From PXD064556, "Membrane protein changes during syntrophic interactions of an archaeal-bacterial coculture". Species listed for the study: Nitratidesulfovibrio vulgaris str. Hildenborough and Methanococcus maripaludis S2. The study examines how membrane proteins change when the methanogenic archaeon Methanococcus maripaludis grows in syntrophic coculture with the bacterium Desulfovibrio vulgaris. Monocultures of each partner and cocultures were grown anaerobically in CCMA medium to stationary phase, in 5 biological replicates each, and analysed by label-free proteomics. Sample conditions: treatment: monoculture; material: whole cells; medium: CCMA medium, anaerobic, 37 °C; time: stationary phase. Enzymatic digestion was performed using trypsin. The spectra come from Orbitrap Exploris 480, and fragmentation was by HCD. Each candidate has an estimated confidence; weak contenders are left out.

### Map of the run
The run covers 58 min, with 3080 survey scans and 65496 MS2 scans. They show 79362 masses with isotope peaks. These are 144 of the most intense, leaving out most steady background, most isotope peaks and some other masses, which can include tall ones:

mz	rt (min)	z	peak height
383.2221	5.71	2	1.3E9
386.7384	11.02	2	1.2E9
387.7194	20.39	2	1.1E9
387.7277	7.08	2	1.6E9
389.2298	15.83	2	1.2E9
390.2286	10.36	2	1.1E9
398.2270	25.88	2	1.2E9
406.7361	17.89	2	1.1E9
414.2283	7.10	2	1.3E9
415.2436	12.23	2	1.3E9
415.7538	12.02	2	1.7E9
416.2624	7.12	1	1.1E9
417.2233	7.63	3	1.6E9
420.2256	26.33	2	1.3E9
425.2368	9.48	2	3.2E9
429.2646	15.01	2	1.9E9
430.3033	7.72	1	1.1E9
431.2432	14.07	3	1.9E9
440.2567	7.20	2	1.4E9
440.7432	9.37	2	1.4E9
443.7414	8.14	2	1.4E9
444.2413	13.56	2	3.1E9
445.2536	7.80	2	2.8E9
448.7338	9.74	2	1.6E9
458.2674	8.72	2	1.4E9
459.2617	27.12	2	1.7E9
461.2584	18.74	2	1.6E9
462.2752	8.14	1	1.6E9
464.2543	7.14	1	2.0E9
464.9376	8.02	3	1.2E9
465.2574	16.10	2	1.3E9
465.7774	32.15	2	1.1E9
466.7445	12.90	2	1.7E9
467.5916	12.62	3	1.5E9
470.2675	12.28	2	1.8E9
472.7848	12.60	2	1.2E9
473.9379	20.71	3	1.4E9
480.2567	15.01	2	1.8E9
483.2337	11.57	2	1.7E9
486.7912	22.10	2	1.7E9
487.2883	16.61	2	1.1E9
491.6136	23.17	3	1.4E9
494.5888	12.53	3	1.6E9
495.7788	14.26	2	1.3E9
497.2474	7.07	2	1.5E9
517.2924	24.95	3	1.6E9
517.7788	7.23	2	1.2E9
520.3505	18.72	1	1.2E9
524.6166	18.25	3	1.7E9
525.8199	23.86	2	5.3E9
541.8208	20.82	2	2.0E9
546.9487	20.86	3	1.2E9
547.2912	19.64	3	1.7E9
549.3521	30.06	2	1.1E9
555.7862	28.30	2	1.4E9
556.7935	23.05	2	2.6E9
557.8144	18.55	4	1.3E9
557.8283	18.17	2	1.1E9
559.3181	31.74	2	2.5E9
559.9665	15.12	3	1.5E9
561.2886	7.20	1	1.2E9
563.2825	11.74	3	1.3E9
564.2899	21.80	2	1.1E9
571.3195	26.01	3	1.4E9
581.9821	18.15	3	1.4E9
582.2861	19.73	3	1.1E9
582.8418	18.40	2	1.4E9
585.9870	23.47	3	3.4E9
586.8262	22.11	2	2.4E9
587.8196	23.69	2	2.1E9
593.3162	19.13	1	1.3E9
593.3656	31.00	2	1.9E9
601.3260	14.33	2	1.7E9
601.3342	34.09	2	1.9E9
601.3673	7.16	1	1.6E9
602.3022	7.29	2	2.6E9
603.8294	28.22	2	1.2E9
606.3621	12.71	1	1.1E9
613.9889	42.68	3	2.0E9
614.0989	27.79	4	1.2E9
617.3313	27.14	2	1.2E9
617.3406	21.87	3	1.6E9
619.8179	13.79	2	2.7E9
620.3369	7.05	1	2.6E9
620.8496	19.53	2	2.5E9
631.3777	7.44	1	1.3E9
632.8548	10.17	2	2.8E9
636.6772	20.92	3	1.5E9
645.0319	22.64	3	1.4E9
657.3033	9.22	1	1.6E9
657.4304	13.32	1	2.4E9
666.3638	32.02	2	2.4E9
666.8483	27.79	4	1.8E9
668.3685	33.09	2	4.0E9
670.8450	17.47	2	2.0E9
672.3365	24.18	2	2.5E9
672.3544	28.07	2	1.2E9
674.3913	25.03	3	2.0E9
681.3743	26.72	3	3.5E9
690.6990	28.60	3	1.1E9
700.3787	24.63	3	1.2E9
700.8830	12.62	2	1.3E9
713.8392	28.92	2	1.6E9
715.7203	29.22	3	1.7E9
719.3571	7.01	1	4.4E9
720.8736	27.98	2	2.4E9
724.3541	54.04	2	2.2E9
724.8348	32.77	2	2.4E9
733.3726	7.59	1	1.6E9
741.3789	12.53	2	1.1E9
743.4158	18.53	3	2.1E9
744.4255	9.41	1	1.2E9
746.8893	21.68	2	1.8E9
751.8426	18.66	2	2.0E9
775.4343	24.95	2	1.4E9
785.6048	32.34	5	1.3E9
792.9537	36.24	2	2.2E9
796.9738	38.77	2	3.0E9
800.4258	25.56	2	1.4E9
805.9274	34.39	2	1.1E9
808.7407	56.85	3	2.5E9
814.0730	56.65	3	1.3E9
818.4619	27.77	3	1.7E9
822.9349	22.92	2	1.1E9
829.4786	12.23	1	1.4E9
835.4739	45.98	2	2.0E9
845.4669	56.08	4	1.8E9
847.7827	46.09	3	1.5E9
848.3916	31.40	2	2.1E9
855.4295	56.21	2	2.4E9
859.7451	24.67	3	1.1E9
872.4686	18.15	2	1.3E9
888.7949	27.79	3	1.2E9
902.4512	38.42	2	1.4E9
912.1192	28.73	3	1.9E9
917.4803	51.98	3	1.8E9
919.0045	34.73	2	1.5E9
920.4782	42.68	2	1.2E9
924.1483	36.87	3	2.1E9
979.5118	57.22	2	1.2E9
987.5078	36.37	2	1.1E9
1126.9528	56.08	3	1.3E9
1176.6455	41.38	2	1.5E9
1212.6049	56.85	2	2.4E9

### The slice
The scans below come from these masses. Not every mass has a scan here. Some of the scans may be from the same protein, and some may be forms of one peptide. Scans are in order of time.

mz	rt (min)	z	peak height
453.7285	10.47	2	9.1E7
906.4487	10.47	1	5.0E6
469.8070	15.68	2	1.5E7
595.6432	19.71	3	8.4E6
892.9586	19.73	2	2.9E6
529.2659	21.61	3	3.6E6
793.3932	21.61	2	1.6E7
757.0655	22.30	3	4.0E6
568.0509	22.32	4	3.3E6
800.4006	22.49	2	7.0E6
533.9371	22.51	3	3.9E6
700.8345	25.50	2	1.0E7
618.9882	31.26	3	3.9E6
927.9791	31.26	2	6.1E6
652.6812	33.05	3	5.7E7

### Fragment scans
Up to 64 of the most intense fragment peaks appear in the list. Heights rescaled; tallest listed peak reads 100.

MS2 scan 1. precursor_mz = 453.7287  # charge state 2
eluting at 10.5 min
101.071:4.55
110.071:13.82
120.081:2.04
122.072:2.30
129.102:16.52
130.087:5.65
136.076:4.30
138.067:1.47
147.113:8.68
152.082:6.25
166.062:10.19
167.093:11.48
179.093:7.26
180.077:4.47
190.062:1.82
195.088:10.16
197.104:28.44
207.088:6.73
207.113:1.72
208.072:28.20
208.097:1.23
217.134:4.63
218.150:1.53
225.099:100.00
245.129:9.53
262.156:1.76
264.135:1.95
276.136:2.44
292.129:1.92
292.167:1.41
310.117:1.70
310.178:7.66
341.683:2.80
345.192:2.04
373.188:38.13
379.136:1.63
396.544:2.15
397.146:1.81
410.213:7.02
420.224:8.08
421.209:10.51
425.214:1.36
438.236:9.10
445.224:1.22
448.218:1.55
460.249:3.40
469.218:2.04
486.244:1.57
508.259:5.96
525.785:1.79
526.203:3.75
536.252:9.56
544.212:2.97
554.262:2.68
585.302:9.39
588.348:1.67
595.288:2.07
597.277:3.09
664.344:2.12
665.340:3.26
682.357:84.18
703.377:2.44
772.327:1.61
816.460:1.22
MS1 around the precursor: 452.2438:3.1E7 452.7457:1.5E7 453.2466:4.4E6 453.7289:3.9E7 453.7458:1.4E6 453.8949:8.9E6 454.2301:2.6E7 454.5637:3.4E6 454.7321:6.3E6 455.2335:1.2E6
Peaks accounted for: 101.07 immonium Q; 110.07 immonium H; 120.08 immonium F; 129.10 y1-H2O; 130.09 y1-NH3; 136.08 immonium Y; 147.11 y1; 197.10 a2; 207.09 b2-H2O; 217.13 internal PF-CO; 225.10 b2; 245.13 internal PF; 264.14 internal QY-CO; 276.14 internal FQ; 292.13 internal QY; 292.17 y2-H2O; 310.18 y2; 341.68 y5 2+; 373.19 internal PFQ; 410.21 y6 2+; 420.22 y3-H2O; 421.21 y3-NH3; 438.24 y3; 469.22 b4; 536.25 internal PFQY; 585.30 y4; 597.28 b5; 665.34 y5-NH3; 682.36 y5
Match: SHPFQYK 0.99
From: Pyridoxamine 5'-phosphate oxidase N-terminal domain-containing protein (MMP0624, Q6LZK3)
Further peaks fit a co-eluting peptide: DGHSFLDKNQAK, charge 3, m/z 453.89; its peaks: 218.15 y2; 310.12 b3; 397.15 b4; 460.25 y4; 544.21 b5; 588.35 y5; 703.38 y6; 772.33 b7; 816.46 y7

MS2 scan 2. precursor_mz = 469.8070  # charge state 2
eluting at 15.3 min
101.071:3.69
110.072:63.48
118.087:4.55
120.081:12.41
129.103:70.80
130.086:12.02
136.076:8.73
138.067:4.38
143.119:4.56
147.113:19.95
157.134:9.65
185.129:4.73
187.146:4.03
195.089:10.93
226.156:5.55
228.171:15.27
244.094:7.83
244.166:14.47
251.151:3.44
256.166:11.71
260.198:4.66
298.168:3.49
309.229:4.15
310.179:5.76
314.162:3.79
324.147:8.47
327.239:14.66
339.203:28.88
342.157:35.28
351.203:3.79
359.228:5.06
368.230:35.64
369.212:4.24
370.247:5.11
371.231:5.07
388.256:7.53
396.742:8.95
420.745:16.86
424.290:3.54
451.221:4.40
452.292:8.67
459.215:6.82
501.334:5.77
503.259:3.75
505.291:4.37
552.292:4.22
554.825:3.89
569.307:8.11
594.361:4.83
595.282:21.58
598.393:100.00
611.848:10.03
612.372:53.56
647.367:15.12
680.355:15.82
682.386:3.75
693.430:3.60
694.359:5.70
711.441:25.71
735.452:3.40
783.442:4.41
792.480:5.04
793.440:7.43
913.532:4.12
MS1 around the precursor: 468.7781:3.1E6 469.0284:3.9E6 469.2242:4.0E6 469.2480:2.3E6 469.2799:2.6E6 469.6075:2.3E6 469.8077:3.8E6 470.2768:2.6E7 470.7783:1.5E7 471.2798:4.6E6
Peaks accounted for: 129.10 y1-H2O; 130.09 y1-NH3; 147.11 y1; 226.16 y2-H2O; 228.17 b2; 244.17 y2; 309.23 b3-H2O; 327.24 b3; 369.21 internal PGLT; 424.29 b4; 594.36 y6-H2O; 612.37 y6; 693.43 y7-H2O; 711.44 y7
Match: VKVPGLTPK 0.99
From: Pyridoxamine 5'-phosphate oxidase N-terminal domain-containing protein (MMP0624, Q6LZK3)
Further peaks fit a co-eluting peptide: FGHPLQIK, charge 2, m/z 470.28; its peaks: 260.20 y2; 342.16 b3; 388.26 y3; 552.29 b5; 598.39 y5; 680.36 b6; 735.45 y6; 793.44 b7

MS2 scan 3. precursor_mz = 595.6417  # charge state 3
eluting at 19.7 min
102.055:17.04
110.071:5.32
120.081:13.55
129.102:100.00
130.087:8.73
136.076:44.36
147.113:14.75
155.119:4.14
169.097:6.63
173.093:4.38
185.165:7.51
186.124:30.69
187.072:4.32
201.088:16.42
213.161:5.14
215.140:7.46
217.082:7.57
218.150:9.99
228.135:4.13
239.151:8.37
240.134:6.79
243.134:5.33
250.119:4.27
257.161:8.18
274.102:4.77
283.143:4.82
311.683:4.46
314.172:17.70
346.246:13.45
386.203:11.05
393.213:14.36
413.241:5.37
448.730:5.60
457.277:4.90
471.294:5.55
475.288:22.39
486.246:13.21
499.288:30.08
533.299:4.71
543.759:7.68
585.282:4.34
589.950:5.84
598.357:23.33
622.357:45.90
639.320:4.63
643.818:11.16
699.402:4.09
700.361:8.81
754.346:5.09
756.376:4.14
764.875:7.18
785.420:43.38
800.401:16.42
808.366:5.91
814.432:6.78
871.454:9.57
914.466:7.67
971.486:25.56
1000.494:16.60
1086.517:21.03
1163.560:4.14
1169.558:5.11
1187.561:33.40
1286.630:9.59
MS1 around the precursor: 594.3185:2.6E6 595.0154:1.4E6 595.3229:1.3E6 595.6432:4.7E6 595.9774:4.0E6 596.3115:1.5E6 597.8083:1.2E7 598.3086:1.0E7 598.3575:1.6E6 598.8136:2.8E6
Peaks accounted for: 102.06 immonium E; 120.08 b3-H2O 2+; 129.10 y1-H2O; 130.09 y1-NH3; 136.08 immonium Y; 147.11 y1; 169.10 b2-NH3; 173.09 internal AE-CO; 185.17 internal IV-CO; 186.12 b2; 187.07 internal GE; 201.09 internal AE; 213.16 internal IV; 215.14 internal EI-CO; 217.08 internal TD; 218.15 y2; 239.15 b3-H2O; 240.13 b3-NH3; 243.13 internal EI; 257.16 b3; 274.10 internal TDG; 311.68 y5 2+; 314.17 internal AEI; 346.25 y3; 386.20 b4; 393.21 y6 2+; 413.24 internal AEIV; 448.73 y7-H2O 2+; 457.28 y4-H2O; 471.29 a5; 475.29 y4; 486.25 y8 2+; 499.29 b5; 543.76 y9 2+; 585.28 y10-H2O 2+; 598.36 b6; 622.36 y5; 643.82 y11 2+; 699.40 b7; 700.36 y12 2+; 764.88 y13 2+; 785.42 y6; 800.40 y14 2+; 814.43 b8; 871.45 b9; 914.47 y7; 971.49 y8; 1000.49 b10; 1086.52 y9; 1163.56 b11; 1169.56 y10-H2O; 1187.56 y10; 1286.63 y11
Match: GKAEIVTDGEYFEKAK 0.99
From: Pyridoxamine 5'-phosphate oxidase N-terminal domain-containing protein (MMP0624, Q6LZK3)

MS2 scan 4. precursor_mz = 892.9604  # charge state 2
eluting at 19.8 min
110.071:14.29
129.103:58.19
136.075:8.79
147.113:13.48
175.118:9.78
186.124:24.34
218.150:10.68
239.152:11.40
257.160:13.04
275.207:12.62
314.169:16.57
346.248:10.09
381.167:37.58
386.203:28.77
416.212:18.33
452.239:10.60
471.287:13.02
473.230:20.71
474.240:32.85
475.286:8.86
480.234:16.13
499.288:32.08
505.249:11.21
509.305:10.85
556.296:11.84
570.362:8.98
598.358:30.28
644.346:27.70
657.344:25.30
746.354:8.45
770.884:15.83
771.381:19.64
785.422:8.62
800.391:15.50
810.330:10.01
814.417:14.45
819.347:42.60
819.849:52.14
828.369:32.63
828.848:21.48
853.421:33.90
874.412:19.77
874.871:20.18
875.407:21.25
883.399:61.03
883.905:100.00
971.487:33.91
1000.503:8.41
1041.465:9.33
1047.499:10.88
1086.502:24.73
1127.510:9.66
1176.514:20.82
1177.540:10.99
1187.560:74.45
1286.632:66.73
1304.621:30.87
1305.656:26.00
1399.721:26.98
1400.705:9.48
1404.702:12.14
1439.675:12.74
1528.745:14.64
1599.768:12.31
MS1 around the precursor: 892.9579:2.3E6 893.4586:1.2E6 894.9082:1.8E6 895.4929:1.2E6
The same neutral mass as scan 3, in a different charge state and at about the same time. Shared peaks include scan 3's y3, y4, y6, y8, y9, y10, y11 and y14 2+.
Peaks accounted for: 129.10 y1-H2O; 136.08 immonium Y; 147.11 y1; 186.12 b2; 218.15 y2; 239.15 b3-H2O; 257.16 b3; 314.17 internal AEI; 346.25 y3; 386.20 b4; 475.29 y4; 499.29 b5; 570.36 a6; 598.36 b6; 785.42 y6; 800.39 y14 2+; 814.42 b8; 971.49 y8; 1000.50 b10; 1086.50 y9; 1187.56 y10; 1286.63 y11; 1399.72 y12; 1439.68 b13; 1528.75 y13; 1599.77 y14
Match: GKAEIVTDGEYFEKAK 0.99
From: Pyridoxamine 5'-phosphate oxidase N-terminal domain-containing protein (MMP0624, Q6LZK3)

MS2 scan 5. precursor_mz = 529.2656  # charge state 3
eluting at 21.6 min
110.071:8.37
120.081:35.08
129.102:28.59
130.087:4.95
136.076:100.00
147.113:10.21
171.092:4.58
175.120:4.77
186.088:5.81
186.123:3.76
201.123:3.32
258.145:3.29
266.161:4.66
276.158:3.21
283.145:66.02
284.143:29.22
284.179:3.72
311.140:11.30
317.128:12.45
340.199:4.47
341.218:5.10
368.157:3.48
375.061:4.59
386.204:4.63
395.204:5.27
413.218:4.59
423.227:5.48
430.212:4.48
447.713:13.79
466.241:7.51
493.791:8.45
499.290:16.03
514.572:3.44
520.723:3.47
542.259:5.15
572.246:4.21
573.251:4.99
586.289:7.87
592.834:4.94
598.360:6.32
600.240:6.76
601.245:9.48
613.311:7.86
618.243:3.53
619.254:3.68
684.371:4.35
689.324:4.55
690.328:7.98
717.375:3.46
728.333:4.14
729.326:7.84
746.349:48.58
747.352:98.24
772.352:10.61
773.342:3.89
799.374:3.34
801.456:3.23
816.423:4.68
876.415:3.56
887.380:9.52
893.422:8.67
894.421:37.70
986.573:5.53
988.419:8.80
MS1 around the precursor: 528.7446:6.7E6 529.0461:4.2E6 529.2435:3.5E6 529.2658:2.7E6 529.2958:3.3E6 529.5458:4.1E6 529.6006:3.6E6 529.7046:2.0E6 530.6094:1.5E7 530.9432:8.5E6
Relative to scan 3, this peptide measures about 199.13 Da lighter. Recurring here: scan 3's b2, b4, b5, b6 and y1. Shifted by that mass: that scan's y4 to 276.16 (y2 here), y5 to 423.23 (y3 here), y6 to 586.29 (y4 here), y8 to 772.35 (y6 here), y9 to 887.38 (y7 here).
Peaks accounted for: 120.08 b3-H2O 2+; 129.10 y1-H2O; 130.09 y1-NH3; 136.08 immonium Y; 147.11 y1; 186.12 b2; 258.15 y2-H2O; 276.16 y2; 386.20 b4; 423.23 y3; 499.29 b5; 586.29 y4; 598.36 b6; 772.35 y6; 887.38 y7; 988.42 y8
Match: GKAEIVTDGEYFEK 0.99
From: Pyridoxamine 5'-phosphate oxidase N-terminal domain-containing protein (MMP0624, Q6LZK3)
Further peaks fit a co-eluting peptide: YFGFEEHK, charge 2, m/z 528.74; its peaks: 311.14 b2; 413.22 y3; 542.26 y4; 689.32 y5; 746.35 y6; 893.42 y7

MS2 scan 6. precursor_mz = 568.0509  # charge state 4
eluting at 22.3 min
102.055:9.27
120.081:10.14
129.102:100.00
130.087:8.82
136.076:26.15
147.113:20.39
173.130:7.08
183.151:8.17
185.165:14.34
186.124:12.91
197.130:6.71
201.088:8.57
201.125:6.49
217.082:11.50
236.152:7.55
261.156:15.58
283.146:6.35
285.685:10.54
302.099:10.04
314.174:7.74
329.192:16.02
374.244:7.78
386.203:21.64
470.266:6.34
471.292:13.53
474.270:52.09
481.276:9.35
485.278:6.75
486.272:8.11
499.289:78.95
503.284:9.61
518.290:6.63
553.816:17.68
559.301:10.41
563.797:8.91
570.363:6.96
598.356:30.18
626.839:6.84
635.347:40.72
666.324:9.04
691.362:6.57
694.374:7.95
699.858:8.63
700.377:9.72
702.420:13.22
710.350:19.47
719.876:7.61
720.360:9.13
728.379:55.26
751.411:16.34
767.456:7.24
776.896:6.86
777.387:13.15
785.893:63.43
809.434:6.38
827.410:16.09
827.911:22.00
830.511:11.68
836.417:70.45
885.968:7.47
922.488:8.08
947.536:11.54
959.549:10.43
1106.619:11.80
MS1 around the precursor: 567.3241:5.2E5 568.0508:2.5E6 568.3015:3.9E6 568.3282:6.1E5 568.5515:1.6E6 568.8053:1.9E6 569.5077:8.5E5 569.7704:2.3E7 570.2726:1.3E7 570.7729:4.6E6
Against scan 4, this peptide measures about 484.27 Da heavier. Recurring here: that scan's b2, b4, b5, b6 and y1. Moved by the same mass: scan 4's y2 to 702.42 (y6 here), y3 to 830.51 (y7 here), y4 to 959.55 (y8 here).
Peaks accounted for: 102.06 immonium E; 120.08 b3-H2O 2+; 129.10 y1-H2O; 130.09 y1-NH3; 136.08 immonium Y; 147.11 y1; 173.13 internal VT-CO; 186.12 b2; 201.09 internal AE; 201.13 internal VT; 217.08 internal TD; 261.16 y2; 302.10 internal DGE; 314.17 internal AEI; 374.24 y3; 386.20 b4; 471.29 a5; 481.28 b5-H2O; 485.28 y4-H2O; 499.29 b5; 503.28 y4; 553.82 y9 2+; 563.80 precursor-NH3 4+; 570.36 a6; 598.36 b6; 626.84 y10-NH3 2+; 635.35 y10 2+; 691.36 y11-NH3 2+; 702.42 y6; 728.38 y12 2+; 785.89 y13 2+; 827.41 y14-H2O 2+; 827.91 y14-NH3 2+; 830.51 y7; 836.42 y14 2+; 959.55 y8; 1106.62 y9
Match: GKAEIVTDGEYFEKAKELNK 0.99
From: Pyridoxamine 5'-phosphate oxidase N-terminal domain-containing protein (MMP0624, Q6LZK3)

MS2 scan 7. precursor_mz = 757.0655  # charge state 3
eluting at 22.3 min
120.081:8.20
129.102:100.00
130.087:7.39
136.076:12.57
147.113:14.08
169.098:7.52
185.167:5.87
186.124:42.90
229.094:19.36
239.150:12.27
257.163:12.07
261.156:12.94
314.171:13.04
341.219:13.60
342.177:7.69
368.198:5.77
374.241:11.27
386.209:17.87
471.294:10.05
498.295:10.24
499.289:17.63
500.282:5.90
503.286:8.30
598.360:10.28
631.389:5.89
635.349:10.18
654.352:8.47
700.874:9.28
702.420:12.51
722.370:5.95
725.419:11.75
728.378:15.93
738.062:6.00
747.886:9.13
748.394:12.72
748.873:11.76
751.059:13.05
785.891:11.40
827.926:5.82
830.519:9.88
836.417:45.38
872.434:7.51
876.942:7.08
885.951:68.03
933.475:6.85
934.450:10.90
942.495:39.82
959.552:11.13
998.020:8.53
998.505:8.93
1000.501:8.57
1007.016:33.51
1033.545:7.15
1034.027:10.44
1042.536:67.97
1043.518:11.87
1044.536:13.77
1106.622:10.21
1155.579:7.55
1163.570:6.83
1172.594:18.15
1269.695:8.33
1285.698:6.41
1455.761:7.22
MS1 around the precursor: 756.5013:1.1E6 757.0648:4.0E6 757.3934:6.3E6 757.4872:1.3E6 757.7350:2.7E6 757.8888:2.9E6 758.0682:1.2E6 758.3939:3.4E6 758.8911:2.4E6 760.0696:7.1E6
Same neutral mass as scan 6, at another charge and at about the same time. Recurring here: that scan's y6, y7, y8, y9, y10 2+, y12 2+, y13 2+ and y14 2+.
Peaks accounted for: 120.08 b3-H2O 2+; 129.10 y1-H2O; 130.09 y1-NH3; 136.08 immonium Y; 147.11 y1; 169.10 b2-NH3; 186.12 b2; 239.15 b3-H2O; 257.16 b3; 261.16 y2; 314.17 internal AEI; 368.20 b4-H2O; 374.24 y3; 386.21 b4; 471.29 a5; 499.29 b5; 503.29 y4; 598.36 b6; 631.39 y5; 635.35 y10 2+; 702.42 y6; 728.38 y12 2+; 738.06 y19 3+; 751.06 precursor-H2O 3+; 785.89 y13 2+; 830.52 y7; 836.42 y14 2+; 876.94 y15-H2O 2+; 885.95 y15 2+; 933.48 y16-H2O 2+; 942.50 y16 2+; 959.55 y8; 998.02 y17-H2O 2+; 998.51 y17-NH3 2+; 1000.50 b10; 1007.02 y17 2+; 1033.55 y18-H2O 2+; 1034.03 y18-NH3 2+; 1042.54 y18 2+; 1106.62 y9; 1163.57 b11; 1269.70 y10; 1455.76 y12
Match: GKAEIVTDGEYFEKAKELNK 0.99
From: Pyridoxamine 5'-phosphate oxidase N-terminal domain-containing protein (MMP0624, Q6LZK3)
Further peaks fit a co-eluting peptide: NNIQNYISEKYK, charge 2, m/z 757.39; its peaks: 229.09 b2; 342.18 b3; 654.35 y5; 1044.54 y8; 1172.59 y9

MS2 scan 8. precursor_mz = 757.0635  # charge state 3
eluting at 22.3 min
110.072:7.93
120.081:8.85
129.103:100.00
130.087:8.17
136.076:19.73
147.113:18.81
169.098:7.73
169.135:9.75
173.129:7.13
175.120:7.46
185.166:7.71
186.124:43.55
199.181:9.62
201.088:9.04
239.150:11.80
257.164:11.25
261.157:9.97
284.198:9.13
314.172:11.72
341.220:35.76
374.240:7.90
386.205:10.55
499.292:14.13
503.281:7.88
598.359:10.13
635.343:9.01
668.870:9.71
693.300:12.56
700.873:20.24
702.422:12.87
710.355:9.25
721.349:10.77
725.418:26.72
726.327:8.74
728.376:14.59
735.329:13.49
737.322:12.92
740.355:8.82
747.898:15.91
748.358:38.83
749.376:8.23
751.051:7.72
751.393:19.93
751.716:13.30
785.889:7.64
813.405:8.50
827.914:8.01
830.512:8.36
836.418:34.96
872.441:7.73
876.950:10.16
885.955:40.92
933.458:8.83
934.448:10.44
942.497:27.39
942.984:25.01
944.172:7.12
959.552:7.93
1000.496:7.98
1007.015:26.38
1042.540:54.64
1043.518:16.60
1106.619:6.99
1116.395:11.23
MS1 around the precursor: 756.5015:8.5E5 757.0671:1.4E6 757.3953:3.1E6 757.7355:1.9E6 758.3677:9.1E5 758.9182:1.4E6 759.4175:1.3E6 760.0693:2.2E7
Same neutral mass as scan 6, in a different charge state and at about the same time. Recurring here: that scan's y6, y7, y8, y9, y10 2+, y12 2+, y13 2+ and y14 2+.
Peaks accounted for: 120.08 b3-H2O 2+; 129.10 y1-H2O; 130.09 y1-NH3; 136.08 immonium Y; 147.11 y1; 169.10 b2-NH3; 186.12 b2; 201.09 internal AE; 239.15 b3-H2O; 257.16 b3; 261.16 y2; 314.17 internal AEI; 374.24 y3; 386.21 b4; 499.29 b5; 503.28 y4; 598.36 b6; 635.34 y10 2+; 702.42 y6; 728.38 y12 2+; 751.05 precursor-H2O 3+; 751.39 precursor-NH3 3+; 785.89 y13 2+; 827.91 y14-NH3 2+; 830.51 y7; 836.42 y14 2+; 876.95 y15-H2O 2+; 885.96 y15 2+; 942.50 y16 2+; 959.55 y8; 1000.50 b10; 1007.02 y17 2+; 1042.54 y18 2+; 1106.62 y9
Match: GKAEIVTDGEYFEKAKELNK 0.99
From: Pyridoxamine 5'-phosphate oxidase N-terminal domain-containing protein (MMP0624, Q6LZK3)

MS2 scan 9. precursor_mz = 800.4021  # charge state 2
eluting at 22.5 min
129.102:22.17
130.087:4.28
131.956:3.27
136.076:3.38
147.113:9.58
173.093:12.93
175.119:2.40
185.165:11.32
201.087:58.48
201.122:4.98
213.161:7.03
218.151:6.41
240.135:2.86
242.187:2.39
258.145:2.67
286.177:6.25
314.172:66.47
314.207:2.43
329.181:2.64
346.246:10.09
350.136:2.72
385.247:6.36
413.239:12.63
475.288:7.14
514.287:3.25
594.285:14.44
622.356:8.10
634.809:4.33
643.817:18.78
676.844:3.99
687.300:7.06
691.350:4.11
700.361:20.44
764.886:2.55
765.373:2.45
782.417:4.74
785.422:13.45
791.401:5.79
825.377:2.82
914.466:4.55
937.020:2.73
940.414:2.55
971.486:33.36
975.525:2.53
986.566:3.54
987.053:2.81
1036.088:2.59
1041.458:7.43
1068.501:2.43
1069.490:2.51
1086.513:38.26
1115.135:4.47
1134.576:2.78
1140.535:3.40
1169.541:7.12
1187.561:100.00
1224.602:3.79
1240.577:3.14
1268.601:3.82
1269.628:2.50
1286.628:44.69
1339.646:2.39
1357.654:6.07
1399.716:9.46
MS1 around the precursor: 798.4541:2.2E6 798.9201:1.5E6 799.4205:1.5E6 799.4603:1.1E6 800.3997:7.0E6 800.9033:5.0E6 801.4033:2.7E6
Relative to scan 3, this peptide measures about 185.11 Da lighter. Recurring here: scan 3's y7, y8, y9, y10, y11, y11 2+, y12 2+ and y13 2+. Shifted by that mass: scan 3's b4 to 201.09 (b2 here), b5 to 314.17 (b3 here), b6 to 413.24 (b4 here), b7 to 514.29 (b5 here).
Peaks accounted for: 129.10 y1-H2O; 130.09 y1-NH3; 136.08 immonium Y; 147.11 y1; 173.09 a2; 185.17 internal IV-CO; 201.09 b2; 201.12 y2-NH3; 213.16 internal IV; 218.15 y2; 240.14 internal EK-H2O; 258.15 internal EK; 286.18 a3; 314.17 b3; 314.21 internal IVT; 329.18 internal EKA; 346.25 y3; 350.14 internal GEY; 385.25 a4; 413.24 b4; 475.29 y4; 514.29 b5; 594.29 y10 2+; 622.36 y5; 634.81 y11-H2O 2+; 643.82 y11 2+; 691.35 y12-H2O 2+; 700.36 y12 2+; 764.89 y13 2+; 785.42 y6; 791.40 precursor-H2O 2+; 914.47 y7; 971.49 y8; 1068.50 y9-H2O; 1069.49 y9-NH3; 1086.51 y9; 1169.54 y10-H2O; 1187.56 y10; 1286.63 y11; 1399.72 y12
Match: AEIVTDGEYFEKAK 0.99
From: Pyridoxamine 5'-phosphate oxidase N-terminal domain-containing protein (MMP0624, Q6LZK3)

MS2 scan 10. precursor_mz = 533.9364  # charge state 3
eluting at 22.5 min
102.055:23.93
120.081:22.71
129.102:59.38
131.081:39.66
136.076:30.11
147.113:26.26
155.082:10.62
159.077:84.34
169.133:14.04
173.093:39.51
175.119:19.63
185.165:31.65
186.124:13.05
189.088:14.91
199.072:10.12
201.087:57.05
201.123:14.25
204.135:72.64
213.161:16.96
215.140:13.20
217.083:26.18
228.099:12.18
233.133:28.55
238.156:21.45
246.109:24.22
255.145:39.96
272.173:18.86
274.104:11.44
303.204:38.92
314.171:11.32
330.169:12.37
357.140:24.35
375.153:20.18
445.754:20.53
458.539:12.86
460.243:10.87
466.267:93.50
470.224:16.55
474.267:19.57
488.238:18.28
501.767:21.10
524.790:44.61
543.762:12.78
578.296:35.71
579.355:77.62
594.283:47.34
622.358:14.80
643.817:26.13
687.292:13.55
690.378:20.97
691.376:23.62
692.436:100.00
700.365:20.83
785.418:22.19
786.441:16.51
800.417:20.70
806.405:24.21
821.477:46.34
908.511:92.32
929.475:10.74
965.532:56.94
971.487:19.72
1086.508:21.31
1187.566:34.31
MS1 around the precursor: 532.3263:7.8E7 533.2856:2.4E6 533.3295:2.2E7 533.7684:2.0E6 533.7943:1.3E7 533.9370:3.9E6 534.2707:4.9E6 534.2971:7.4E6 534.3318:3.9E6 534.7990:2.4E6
The same neutral mass as scan 9, at another charge and at about the same time. Recurring here: scan 9's y5, y6, y8, y9, y10, y10 2+, y11 2+ and y12 2+.
Peaks accounted for: 102.06 immonium E; 120.08 immonium F; 129.10 y1-H2O; 136.08 immonium Y; 147.11 y1; 173.09 a2; 201.09 b2; 201.12 y2-NH3; 274.10 internal TDG; 314.17 b3; 543.76 y9 2+; 594.28 y10 2+; 622.36 y5; 643.82 y11 2+; 700.37 y12 2+; 785.42 y6; 971.49 y8; 1086.51 y9; 1187.57 y10
Match: AEIVTDGEYFEKAK 0.99
From: Pyridoxamine 5'-phosphate oxidase N-terminal domain-containing protein (MMP0624, Q6LZK3)
Further peaks fit a co-eluting peptide: TGSELIYVGK, charge 2, m/z 533.80; its peaks: 159.08 b2; 204.14 y2; 246.11 b3; 303.20 y3; 375.15 b4; 466.27 y4; 488.24 b5; 579.36 y5; 692.44 y6; 821.48 y7; 908.51 y8; 965.53 y9

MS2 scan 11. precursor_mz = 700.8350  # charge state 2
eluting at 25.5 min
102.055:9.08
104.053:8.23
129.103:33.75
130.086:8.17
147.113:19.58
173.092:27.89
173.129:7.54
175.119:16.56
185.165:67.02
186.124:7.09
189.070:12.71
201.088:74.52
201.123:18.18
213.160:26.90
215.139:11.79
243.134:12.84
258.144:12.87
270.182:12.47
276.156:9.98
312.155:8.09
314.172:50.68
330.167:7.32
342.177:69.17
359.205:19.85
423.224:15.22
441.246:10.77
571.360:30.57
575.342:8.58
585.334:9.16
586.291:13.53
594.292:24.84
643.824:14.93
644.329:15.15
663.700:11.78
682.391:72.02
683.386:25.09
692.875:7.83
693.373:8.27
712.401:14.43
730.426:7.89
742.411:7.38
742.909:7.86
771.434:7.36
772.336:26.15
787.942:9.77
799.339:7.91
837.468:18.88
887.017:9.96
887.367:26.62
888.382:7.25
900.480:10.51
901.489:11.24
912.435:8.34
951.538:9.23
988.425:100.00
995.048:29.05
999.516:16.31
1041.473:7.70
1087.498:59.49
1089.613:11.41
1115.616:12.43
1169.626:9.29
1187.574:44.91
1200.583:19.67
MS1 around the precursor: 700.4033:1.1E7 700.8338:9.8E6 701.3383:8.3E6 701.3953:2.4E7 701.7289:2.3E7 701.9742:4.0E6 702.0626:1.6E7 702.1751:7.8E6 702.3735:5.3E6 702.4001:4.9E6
Against scan 5, this peptide measures about 185.12 Da lighter. The peaks in common include that scan's y1, y2, y3, y4 and y8. Shifted by that mass: that scan's b4 to 201.09 (b2 here), b5 to 314.17 (b3 here).
Peaks accounted for: 102.06 immonium E; 129.10 y1-H2O; 130.09 y1-NH3; 147.11 y1; 173.09 a2; 201.09 b2; 258.14 y2-H2O; 276.16 y2; 314.17 b3; 423.22 y3; 586.29 y4; 988.43 y8; 1087.50 y9; 1200.58 y10
Match: AEIVTDGEYFEK 0.99
From: Pyridoxamine 5'-phosphate oxidase N-terminal domain-containing protein (MMP0624, Q6LZK3)

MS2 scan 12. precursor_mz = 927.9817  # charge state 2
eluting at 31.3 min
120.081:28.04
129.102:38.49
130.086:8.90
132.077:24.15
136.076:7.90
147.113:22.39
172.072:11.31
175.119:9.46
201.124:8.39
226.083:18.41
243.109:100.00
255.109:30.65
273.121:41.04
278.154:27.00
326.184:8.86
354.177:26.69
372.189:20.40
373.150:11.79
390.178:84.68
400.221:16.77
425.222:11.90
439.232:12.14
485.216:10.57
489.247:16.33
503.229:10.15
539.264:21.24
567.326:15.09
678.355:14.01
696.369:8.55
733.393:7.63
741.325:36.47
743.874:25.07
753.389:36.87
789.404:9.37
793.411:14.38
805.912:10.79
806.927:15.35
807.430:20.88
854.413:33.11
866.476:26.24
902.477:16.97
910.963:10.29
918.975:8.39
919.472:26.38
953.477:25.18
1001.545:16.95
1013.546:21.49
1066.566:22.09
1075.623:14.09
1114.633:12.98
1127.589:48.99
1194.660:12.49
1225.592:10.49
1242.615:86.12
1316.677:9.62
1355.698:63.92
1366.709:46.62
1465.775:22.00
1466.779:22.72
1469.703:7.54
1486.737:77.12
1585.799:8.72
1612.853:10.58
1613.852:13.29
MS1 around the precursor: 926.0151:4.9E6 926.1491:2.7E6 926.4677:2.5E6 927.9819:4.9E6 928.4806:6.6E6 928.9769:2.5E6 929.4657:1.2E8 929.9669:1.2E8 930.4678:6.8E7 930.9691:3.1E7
Peaks accounted for: 120.08 immonium F; 129.10 y1-H2O; 130.09 y1-NH3; 147.11 y1; 201.12 internal IS; 226.08 b2-NH3; 243.11 b2; 278.15 y2; 373.15 b3-NH3; 390.18 b3; 400.22 internal VGDK; 425.22 y3; 489.25 b4; 539.26 y4; 733.39 y13 2+; 741.33 y6; 806.93 y14 2+; 807.43 y14 2+ iso1; 854.41 y7; 902.48 b8; 918.98 precursor-H2O 2+; 919.47 precursor-NH3 2+; 953.48 y8; 1001.55 b9; 1066.57 y9; 1114.63 b10; 1194.66 y10; 1316.68 b12; 1366.71 y12; 1465.78 y13; 1466.78 y13 iso1; 1612.85 y14; 1613.85 y14 iso1
Match: NQFVGDKLVISDNFMK 0.99
From: Pyridoxamine 5'-phosphate oxidase N-terminal domain-containing protein (MMP0624, Q6LZK3)

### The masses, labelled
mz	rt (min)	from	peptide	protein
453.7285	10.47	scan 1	SHPFQYK	Pyridoxamine 5'-phosphate oxidase N-terminal domain-containing protein (Q6LZK3)
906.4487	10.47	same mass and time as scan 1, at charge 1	SHPFQYK	Pyridoxamine 5'-phosphate oxidase N-terminal domain-containing protein (Q6LZK3)
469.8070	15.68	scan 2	VKVPGLTPK	Pyridoxamine 5'-phosphate oxidase N-terminal domain-containing protein (Q6LZK3)
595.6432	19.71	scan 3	GKAEIVTDGEYFEKAK	Pyridoxamine 5'-phosphate oxidase N-terminal domain-containing protein (Q6LZK3)
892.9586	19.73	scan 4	GKAEIVTDGEYFEKAK	Pyridoxamine 5'-phosphate oxidase N-terminal domain-containing protein (Q6LZK3)
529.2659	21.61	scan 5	GKAEIVTDGEYFEK	Pyridoxamine 5'-phosphate oxidase N-terminal domain-containing protein (Q6LZK3)
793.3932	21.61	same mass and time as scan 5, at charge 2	GKAEIVTDGEYFEK	Pyridoxamine 5'-phosphate oxidase N-terminal domain-containing protein (Q6LZK3)
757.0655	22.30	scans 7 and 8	GKAEIVTDGEYFEKAKELNK	Pyridoxamine 5'-phosphate oxidase N-terminal domain-containing protein (Q6LZK3)
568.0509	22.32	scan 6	GKAEIVTDGEYFEKAKELNK	Pyridoxamine 5'-phosphate oxidase N-terminal domain-containing protein (Q6LZK3)
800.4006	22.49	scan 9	AEIVTDGEYFEKAK	Pyridoxamine 5'-phosphate oxidase N-terminal domain-containing protein (Q6LZK3)
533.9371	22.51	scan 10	AEIVTDGEYFEKAK	Pyridoxamine 5'-phosphate oxidase N-terminal domain-containing protein (Q6LZK3)
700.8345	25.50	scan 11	AEIVTDGEYFEK	Pyridoxamine 5'-phosphate oxidase N-terminal domain-containing protein (Q6LZK3)
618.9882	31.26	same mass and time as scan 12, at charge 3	NQFVGDKLVISDNFMK	Pyridoxamine 5'-phosphate oxidase N-terminal domain-containing protein (Q6LZK3)
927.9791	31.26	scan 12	NQFVGDKLVISDNFMK	Pyridoxamine 5'-phosphate oxidase N-terminal domain-containing protein (Q6LZK3)
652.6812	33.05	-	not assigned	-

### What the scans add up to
- Scans 1, 2, 3, 4, 5, 6, 7, 8, 9, 10, 11 and 12: 8 peptides of Pyridoxamine 5'-phosphate oxidase N-terminal domain-containing protein (MMP0624, Q6LZK3). These scans cover residues 35-50 and 71-106 of its 133 residues.